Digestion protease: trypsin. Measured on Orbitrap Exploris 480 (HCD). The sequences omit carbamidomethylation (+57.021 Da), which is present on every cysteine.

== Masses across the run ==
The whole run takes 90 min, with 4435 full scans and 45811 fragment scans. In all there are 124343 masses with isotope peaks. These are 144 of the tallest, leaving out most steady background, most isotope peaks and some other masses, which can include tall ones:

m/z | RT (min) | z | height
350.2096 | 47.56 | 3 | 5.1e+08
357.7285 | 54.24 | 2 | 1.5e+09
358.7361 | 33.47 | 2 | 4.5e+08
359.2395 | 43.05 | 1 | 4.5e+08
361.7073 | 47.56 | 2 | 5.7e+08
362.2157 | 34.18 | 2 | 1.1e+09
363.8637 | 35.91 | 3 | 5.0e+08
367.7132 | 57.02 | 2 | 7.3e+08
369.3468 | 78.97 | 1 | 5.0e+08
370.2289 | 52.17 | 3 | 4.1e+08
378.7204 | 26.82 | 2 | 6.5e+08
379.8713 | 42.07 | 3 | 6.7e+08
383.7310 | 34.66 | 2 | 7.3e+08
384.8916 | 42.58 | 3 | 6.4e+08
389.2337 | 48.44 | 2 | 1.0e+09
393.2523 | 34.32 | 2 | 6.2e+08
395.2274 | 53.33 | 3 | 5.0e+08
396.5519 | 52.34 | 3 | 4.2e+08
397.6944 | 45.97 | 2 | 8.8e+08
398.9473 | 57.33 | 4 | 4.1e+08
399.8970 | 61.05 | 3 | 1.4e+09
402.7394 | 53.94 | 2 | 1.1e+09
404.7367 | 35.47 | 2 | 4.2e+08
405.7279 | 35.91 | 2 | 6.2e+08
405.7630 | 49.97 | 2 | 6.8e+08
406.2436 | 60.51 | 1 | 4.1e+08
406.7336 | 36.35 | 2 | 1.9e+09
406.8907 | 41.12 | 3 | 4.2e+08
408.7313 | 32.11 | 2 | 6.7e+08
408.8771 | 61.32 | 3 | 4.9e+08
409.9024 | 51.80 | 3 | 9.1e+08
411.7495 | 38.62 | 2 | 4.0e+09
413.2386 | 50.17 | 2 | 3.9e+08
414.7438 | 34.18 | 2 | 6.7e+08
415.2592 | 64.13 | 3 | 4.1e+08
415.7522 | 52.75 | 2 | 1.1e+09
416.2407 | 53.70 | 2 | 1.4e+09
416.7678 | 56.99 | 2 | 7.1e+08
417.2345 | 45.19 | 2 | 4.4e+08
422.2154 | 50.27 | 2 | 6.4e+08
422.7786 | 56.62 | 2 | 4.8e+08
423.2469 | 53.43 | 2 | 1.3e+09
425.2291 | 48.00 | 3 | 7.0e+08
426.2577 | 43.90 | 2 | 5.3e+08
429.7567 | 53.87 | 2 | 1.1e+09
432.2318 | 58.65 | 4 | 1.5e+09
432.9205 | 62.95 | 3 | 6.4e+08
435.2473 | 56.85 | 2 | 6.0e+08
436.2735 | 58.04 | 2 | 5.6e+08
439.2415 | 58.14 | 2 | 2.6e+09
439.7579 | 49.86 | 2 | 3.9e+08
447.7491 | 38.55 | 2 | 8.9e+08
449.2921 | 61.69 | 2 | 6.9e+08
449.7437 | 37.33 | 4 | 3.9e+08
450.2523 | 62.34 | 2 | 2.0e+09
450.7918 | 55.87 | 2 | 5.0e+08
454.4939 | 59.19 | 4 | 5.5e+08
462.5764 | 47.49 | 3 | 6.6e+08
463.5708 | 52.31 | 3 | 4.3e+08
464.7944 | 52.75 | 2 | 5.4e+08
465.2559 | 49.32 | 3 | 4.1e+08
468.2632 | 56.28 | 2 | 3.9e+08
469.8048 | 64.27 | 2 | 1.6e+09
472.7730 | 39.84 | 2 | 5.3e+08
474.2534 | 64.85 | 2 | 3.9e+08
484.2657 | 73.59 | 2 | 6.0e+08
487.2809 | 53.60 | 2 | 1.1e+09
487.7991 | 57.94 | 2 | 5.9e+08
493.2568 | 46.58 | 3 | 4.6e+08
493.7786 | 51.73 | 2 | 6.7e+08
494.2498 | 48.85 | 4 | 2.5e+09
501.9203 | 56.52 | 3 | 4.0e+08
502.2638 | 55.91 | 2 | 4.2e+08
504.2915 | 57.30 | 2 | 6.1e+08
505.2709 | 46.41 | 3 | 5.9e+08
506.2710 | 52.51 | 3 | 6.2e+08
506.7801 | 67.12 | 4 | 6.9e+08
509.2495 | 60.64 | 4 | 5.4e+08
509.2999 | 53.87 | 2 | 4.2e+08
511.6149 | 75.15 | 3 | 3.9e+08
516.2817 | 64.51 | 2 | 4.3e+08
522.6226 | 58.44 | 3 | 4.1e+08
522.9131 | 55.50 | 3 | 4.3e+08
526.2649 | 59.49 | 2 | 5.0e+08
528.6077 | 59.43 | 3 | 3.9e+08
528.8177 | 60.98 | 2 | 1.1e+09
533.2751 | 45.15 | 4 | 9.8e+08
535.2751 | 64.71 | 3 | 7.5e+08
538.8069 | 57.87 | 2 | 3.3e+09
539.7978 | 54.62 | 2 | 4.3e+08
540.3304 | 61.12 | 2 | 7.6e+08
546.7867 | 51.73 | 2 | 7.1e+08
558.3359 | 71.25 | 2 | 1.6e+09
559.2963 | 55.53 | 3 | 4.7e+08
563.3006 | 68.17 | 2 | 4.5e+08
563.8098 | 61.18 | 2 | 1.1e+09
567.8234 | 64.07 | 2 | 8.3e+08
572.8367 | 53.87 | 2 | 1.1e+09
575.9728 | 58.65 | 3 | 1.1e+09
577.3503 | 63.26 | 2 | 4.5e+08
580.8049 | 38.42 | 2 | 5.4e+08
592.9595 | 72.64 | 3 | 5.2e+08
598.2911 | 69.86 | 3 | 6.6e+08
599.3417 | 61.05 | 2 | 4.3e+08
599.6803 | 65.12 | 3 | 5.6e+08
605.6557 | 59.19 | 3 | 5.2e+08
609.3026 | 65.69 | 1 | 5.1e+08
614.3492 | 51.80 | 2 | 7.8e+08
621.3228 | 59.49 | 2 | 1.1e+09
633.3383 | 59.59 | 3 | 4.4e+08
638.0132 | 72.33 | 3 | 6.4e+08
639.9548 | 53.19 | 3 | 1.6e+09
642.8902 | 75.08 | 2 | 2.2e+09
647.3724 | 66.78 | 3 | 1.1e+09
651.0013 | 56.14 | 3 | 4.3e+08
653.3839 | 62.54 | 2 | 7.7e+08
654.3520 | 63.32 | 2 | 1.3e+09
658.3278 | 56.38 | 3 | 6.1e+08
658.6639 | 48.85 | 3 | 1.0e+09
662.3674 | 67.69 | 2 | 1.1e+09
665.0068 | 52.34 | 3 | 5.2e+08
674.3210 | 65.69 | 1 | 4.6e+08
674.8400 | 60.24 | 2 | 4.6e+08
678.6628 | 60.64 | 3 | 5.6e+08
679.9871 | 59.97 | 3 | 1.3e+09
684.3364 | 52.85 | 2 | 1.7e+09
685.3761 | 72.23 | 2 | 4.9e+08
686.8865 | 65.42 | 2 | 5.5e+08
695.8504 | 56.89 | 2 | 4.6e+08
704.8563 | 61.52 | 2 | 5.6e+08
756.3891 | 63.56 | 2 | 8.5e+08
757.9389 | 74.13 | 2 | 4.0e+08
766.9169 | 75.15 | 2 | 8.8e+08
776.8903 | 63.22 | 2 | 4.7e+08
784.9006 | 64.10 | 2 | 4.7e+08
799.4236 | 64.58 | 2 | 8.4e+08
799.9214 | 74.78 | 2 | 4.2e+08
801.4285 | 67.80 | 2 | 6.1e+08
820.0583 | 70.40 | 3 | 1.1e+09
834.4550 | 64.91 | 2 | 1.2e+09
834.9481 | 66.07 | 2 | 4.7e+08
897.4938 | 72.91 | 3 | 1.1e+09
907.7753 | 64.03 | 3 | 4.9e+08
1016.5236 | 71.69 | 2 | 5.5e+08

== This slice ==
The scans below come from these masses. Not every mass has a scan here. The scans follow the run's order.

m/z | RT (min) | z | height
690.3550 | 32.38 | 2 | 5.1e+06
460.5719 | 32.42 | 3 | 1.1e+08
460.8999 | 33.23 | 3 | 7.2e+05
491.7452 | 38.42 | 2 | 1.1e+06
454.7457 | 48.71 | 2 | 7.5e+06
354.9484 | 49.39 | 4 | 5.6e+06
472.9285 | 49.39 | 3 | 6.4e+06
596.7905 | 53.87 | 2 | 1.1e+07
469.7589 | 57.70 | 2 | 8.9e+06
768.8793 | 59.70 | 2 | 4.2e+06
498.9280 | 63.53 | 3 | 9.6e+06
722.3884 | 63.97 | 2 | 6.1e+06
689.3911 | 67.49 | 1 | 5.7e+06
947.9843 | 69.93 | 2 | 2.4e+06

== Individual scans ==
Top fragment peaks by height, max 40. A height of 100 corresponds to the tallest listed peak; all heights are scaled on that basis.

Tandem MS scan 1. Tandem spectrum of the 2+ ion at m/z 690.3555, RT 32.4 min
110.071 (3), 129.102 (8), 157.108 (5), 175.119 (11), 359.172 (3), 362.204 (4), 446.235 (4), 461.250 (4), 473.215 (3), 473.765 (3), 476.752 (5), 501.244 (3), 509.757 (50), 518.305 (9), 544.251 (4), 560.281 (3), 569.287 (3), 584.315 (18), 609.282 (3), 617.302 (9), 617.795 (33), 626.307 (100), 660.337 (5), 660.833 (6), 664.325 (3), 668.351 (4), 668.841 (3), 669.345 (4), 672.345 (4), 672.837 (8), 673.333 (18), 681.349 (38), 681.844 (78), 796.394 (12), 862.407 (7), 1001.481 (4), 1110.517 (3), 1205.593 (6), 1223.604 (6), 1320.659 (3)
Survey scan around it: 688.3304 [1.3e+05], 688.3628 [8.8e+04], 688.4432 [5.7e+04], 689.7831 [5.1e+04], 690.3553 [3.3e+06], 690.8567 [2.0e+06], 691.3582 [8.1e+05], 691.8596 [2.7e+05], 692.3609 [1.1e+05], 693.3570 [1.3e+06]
Call: RLAGADRYDTNK 99%
Annotated peaks: 129.10 = y(1)-H2O, 362.20 = y(3), 501.24 = b(9)-NH3^2+, 509.76 = b(9)^2+, 560.28 = b(10)^2+, 584.32 = b(6), 617.30 = b(11)^2+, 681.35 = prec-H2O^2+, 681.84 = prec-NH3^2+, 796.39 = y(6), 1001.48 = b(9)-NH3, 1110.52 = y(10), 1205.59 = y(11)-H2O, 1223.60 = y(11)

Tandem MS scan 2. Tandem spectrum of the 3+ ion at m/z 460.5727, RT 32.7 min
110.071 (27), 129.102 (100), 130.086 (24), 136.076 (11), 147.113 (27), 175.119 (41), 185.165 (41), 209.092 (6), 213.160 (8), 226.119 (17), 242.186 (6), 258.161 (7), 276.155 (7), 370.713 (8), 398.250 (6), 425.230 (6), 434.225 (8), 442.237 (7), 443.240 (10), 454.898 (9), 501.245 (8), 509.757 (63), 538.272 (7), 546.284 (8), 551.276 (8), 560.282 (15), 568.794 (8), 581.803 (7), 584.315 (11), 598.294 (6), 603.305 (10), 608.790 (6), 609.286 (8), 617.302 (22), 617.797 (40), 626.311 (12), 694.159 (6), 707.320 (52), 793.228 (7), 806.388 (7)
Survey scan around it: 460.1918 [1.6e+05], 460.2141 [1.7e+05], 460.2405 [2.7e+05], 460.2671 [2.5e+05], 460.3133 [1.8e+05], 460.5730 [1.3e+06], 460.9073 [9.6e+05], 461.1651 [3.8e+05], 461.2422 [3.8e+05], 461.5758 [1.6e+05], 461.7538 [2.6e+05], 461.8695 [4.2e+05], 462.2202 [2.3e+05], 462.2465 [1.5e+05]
Same neutral mass as scan 1, in a different charge state and at about the same time. Shared peaks include that scan's b(6), b(9)^2+, b(10)^2+ and b(11)^2+.
Call: RLAGADRYDTNK 99%
Annotated peaks: 129.10 = y(1)-H2O, 130.09 = y(1)-NH3, 136.08 = imm. Y, 147.11 = y(1), 370.71 = b(7)^2+, 398.25 = b(4), 443.24 = b(8)-H2O^2+, 454.90 = prec-NH3^3+, 501.25 = b(9)-NH3^2+, 509.76 = b(9)^2+, 551.28 = b(10)-H2O^2+, 560.28 = b(10)^2+, 584.32 = b(6), 603.31 = y(11)-H2O^2+, 608.79 = b(11)-NH3^2+, 617.30 = b(11)^2+

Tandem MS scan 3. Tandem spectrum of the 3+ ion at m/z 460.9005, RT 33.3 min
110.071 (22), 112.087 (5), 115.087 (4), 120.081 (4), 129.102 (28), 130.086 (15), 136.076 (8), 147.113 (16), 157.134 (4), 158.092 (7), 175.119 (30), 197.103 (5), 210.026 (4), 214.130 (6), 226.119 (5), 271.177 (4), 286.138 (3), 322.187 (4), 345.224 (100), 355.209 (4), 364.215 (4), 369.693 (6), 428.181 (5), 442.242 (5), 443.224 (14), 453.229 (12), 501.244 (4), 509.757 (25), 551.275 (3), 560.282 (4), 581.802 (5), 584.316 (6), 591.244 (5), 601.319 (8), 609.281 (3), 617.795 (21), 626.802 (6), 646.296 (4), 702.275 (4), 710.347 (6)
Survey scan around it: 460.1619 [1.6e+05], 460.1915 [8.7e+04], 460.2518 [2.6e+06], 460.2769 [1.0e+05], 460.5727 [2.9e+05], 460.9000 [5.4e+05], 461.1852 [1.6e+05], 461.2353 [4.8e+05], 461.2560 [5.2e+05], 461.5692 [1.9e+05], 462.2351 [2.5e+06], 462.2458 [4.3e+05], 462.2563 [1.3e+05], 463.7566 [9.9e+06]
Compared with scan 1, the neutral mass is about 0.98 Da heavier. Shared peaks include that scan's b(6), b(9)^2+ and b(10)^2+. Shifted by that mass, divided by the ion's charge: scan 1's b(11)^2+ to 617.80.
Call: RLAGADRYDTN(deam)K 75%; else another sequence or form 25%
Annotated peaks: 112.09 = imm. R-NH3, 129.10 = y(1)-H2O, 130.09 = y(1)-NH3, 136.08 = imm. Y, 147.11 = y(1), 501.24 = b(9)-NH3^2+, 509.76 = b(9)^2+, 551.28 = b(10)-H2O^2+, 560.28 = b(10)^2+, 584.32 = b(6), 609.28 = b(11)-NH3^2+, 617.80 = b(11)^2+

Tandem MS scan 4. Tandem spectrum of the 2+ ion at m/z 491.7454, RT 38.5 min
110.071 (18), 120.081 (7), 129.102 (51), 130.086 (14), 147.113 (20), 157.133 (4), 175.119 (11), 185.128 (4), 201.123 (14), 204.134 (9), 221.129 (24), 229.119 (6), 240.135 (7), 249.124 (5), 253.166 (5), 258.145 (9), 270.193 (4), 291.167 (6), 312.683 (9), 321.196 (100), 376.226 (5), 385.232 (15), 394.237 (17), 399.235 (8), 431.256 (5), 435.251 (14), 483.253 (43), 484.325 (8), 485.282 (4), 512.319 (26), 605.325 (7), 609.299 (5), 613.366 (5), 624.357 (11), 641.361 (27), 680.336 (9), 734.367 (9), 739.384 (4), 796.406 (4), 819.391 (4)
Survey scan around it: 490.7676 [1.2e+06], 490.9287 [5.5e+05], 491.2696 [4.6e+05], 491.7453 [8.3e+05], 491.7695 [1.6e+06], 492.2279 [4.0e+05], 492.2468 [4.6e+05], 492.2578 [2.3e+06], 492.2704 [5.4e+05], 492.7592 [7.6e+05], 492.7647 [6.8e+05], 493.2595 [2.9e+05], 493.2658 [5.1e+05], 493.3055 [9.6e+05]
Call: TFESAGVSGK 99%
Annotated peaks: 120.08 = imm. F, 129.10 = y(1)-H2O, 130.09 = y(1)-NH3, 147.11 = y(1), 204.13 = y(2), 221.13 = a(2), 249.12 = b(2), 291.17 = y(3), 605.33 = y(7), 734.37 = y(8)

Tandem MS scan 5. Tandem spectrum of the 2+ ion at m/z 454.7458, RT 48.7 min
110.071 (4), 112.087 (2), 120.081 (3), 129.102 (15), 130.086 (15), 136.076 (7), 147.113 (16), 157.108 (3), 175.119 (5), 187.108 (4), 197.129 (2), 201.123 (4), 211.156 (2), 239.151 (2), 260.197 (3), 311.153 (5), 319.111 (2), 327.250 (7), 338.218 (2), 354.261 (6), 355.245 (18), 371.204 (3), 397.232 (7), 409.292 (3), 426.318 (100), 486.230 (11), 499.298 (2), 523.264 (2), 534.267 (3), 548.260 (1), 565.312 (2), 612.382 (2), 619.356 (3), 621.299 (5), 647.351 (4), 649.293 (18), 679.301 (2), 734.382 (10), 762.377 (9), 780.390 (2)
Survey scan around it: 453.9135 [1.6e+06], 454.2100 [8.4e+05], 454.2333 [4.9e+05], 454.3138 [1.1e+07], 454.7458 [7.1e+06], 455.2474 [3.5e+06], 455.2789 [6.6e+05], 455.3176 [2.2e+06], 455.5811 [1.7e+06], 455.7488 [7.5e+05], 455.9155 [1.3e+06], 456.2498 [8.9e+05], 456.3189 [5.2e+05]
Call: DVRDYLK 99%
Annotated peaks: 112.09 = imm. R-NH3, 129.10 = y(1)-H2O, 130.09 = y(1)-NH3, 136.08 = imm. Y, 147.11 = y(1), 187.11 = a(2), 260.20 = y(2), 371.20 = b(3), 397.23 = y(6)^2+, 486.23 = b(4), 534.27 = internal VRDY, 621.30 = a(5), 649.29 = b(5), 734.38 = a(6), 762.38 = b(6)

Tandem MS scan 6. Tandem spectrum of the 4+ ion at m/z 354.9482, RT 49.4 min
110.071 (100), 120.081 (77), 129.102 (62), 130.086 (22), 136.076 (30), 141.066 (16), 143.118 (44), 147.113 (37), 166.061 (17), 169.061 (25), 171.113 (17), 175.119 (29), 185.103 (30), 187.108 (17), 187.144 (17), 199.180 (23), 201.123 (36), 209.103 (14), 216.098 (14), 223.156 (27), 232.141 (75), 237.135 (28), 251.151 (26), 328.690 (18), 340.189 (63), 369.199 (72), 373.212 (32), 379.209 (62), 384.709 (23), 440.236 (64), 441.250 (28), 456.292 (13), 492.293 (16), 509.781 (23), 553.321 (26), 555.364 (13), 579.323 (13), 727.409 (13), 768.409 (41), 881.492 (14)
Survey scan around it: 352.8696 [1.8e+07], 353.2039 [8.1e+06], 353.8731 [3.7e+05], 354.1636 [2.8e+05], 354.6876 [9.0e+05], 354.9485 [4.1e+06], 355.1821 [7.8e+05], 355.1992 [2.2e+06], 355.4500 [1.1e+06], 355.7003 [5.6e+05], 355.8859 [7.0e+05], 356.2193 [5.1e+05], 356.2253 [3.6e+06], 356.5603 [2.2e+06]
Call: EGLVHISQLAHGR 99%
Annotated peaks: 110.07 = imm. H, 143.12 = internal GL-CO, 169.06 = b(2)-H2O, 171.11 = internal GL, 175.12 = y(1), 185.10 = y(3)^2+, 201.12 = internal IS, 209.10 = internal AH, 216.10 = internal SQ, 223.16 = internal HI-CO, 232.14 = y(2), 237.14 = internal VH, 251.15 = internal HI, 340.19 = y(9)^3+, 369.20 = y(3), 373.21 = y(10)^3+, 379.21 = internal LAHG, 384.71 = y(7)^2+, 440.24 = y(4), 441.25 = y(8)^2+, 509.78 = y(9)^2+, 553.32 = y(5), 768.41 = y(7), 881.49 = y(8)

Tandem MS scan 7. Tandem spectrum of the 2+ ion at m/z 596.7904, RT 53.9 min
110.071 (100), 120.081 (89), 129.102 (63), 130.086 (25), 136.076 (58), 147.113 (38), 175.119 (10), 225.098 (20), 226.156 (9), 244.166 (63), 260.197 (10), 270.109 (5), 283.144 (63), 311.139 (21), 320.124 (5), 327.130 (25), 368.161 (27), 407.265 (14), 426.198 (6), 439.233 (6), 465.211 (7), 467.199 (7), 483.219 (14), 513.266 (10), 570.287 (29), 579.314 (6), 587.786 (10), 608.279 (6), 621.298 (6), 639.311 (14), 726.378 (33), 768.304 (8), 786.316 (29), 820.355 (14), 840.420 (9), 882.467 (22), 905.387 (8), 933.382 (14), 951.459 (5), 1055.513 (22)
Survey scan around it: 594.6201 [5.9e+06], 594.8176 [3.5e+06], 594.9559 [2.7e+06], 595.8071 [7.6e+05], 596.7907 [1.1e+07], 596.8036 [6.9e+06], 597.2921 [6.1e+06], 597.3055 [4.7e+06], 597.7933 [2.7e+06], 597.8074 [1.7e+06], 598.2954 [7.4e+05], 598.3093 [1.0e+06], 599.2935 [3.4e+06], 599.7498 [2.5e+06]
Call: HSQNFGDFLK 99%
Annotated peaks: 110.07 = imm. H, 120.08 = imm. F, 129.10 = y(1)-H2O, 130.09 = y(1)-NH3, 147.11 = y(1), 225.10 = b(2), 260.20 = y(2), 320.12 = internal FGD, 407.27 = y(3), 467.20 = b(4), 579.31 = y(5), 587.79 = prec-H2O^2+, 726.38 = y(6), 768.30 = b(7)-H2O, 786.32 = b(7), 840.42 = y(7), 905.39 = a(8), 933.38 = b(8), 951.46 = y(8)-NH3, 1055.51 = y(9)

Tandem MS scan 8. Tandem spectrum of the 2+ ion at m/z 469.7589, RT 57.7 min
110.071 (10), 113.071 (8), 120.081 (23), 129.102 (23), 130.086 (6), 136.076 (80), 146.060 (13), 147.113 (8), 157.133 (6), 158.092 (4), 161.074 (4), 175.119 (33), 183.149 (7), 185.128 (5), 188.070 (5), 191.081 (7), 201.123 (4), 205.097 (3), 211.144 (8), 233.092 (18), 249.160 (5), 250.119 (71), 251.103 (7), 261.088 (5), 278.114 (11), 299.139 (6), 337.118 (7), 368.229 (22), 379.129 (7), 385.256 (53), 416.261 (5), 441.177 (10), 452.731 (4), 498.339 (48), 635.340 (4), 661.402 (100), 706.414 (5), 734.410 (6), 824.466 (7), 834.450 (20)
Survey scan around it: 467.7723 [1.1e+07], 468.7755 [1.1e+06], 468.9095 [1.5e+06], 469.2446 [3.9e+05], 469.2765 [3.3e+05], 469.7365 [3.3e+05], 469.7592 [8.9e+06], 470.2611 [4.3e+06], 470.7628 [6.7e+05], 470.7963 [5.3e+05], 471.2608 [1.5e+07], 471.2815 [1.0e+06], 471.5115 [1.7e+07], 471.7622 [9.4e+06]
Call: NYYLPLR 99%
Annotated peaks: 136.08 = imm. Y, 158.09 = y(1)-NH3, 175.12 = y(1), 183.15 = internal LP-CO, 211.14 = internal LP, 250.12 = a(2), 261.09 = b(2)-NH3, 278.11 = b(2), 368.23 = y(3)-NH3, 385.26 = y(3), 441.18 = b(3), 498.34 = y(4), 661.40 = y(5), 824.47 = y(6)

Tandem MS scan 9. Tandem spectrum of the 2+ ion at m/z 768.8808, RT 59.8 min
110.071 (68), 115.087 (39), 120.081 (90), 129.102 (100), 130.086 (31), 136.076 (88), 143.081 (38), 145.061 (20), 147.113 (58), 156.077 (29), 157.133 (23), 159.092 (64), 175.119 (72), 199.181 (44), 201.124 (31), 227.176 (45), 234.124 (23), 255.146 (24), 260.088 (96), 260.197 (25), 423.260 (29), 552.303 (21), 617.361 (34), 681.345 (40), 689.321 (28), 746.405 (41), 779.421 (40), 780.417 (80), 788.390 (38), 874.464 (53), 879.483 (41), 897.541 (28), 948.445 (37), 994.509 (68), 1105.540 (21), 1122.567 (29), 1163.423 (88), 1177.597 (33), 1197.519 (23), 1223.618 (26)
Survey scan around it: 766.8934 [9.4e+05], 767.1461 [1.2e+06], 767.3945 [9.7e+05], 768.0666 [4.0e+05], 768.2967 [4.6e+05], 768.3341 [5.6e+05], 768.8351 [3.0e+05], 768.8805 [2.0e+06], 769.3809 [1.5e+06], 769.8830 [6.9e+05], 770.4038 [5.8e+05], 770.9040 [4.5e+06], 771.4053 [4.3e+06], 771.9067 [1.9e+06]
Call: AAGNTQDVVEEYLK 99%
Annotated peaks: 115.09 = a(2), 129.10 = y(1)-H2O, 130.09 = y(1)-NH3, 136.08 = imm. Y, 143.08 = b(2), 147.11 = y(1), 260.20 = y(2), 423.26 = y(3), 552.30 = y(4), 681.35 = y(5), 780.42 = y(6), 879.48 = y(7), 994.51 = y(8), 1105.54 = y(9)-NH3, 1122.57 = y(9), 1223.62 = y(10)

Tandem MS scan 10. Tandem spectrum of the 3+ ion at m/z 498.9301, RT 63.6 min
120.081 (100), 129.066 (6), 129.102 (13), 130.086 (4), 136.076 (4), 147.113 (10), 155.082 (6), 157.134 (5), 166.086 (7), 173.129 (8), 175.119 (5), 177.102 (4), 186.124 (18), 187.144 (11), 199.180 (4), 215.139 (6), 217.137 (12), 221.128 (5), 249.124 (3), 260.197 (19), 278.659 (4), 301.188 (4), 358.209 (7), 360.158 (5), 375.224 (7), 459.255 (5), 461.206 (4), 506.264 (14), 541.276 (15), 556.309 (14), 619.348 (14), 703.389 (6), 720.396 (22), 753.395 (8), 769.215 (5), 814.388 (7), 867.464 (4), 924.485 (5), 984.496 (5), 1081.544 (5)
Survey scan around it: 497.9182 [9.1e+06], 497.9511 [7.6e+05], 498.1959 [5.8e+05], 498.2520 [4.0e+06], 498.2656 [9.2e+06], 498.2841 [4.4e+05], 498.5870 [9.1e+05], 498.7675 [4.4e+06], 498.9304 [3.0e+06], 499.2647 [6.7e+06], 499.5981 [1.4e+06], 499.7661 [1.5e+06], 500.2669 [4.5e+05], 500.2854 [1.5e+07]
Call: NVSLPGIMEHLER 90%
Annotated peaks: 175.12 = y(1), 186.12 = a(2), 541.28 = y(9)^2+, 814.39 = y(6), 984.50 = y(8), 1081.54 = y(9)

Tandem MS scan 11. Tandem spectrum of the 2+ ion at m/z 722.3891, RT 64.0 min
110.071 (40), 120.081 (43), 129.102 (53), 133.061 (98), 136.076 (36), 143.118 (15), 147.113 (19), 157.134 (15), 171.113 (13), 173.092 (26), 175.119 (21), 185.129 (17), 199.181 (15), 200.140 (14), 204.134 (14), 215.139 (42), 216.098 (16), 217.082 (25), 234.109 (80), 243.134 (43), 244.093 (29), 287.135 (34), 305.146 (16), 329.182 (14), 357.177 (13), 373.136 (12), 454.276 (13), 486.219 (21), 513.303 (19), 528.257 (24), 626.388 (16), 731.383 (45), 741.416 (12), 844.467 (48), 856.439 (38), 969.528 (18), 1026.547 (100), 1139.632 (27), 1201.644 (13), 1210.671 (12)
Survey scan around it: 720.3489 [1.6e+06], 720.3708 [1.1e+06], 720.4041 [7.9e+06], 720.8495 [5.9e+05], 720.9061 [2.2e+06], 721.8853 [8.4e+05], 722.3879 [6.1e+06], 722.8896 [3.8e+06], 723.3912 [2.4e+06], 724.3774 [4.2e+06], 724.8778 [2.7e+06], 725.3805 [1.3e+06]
Call: KAEALLDDIGIATN 99%
Annotated peaks: 133.06 = y(1), 143.12 = internal IG-CO, 157.13 = internal AL-CO, 171.11 = internal IG, 173.09 = internal AT, 185.13 = internal AL, 200.14 = b(2), 216.10 = y(2)-H2O, 217.08 = y(2)-NH3, 234.11 = y(2), 287.14 = y(3)-H2O, 305.15 = y(3), 329.18 = b(3), 513.30 = b(5), 626.39 = b(6), 741.42 = b(7), 856.44 = b(8), 969.53 = b(9), 1026.55 = b(10), 1139.63 = b(11), 1210.67 = b(12)

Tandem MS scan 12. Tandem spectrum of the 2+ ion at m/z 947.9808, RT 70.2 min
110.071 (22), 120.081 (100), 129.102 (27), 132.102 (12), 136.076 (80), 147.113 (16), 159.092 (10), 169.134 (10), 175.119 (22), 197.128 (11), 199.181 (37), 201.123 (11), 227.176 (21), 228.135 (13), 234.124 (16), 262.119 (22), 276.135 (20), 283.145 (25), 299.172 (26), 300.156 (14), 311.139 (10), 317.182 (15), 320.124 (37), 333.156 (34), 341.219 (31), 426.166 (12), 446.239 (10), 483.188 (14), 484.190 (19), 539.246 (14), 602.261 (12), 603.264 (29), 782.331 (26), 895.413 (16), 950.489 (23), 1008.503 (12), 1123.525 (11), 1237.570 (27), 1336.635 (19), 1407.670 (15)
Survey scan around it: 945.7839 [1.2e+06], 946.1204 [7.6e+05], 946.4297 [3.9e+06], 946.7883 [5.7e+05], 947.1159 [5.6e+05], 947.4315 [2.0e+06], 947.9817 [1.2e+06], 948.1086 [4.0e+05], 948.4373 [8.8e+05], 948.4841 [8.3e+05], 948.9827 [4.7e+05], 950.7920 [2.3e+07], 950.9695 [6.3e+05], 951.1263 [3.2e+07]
Call: LINFAVNDLINENYDK 99%
Annotated peaks: 120.08 = imm. F, 129.10 = y(1)-H2O, 136.08 = imm. Y, 147.11 = y(1), 199.18 = a(2), 227.18 = b(2), 228.14 = internal IN, 234.12 = internal NF-CO, 262.12 = internal NF, 333.16 = internal NFA, 341.22 = b(3), 446.24 = internal INFA, 539.25 = y(4), 782.33 = y(6), 895.41 = y(7), 1008.50 = y(8), 1123.53 = y(9), 1237.57 = y(10), 1336.64 = y(11), 1407.67 = y(12)

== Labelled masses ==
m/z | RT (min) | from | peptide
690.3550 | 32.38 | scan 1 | RLAGADRYDTNK
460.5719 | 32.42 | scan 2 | RLAGADRYDTNK
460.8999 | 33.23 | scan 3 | RLAGADRYDTN(deam)K (uncertain)
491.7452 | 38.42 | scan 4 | TFESAGVSGK
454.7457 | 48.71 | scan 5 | DVRDYLK
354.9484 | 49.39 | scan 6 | EGLVHISQLAHGR
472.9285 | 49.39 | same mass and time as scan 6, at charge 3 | EGLVHISQLAHGR
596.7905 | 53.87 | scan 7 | HSQNFGDFLK
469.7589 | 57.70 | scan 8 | NYYLPLR
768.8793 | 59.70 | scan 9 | AAGNTQDVVEEYLK
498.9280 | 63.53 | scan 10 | NVSLPGIMEHLER
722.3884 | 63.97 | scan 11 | KAEALLDDIGIATN
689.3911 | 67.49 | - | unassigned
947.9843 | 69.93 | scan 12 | LINFAVNDLINENYDK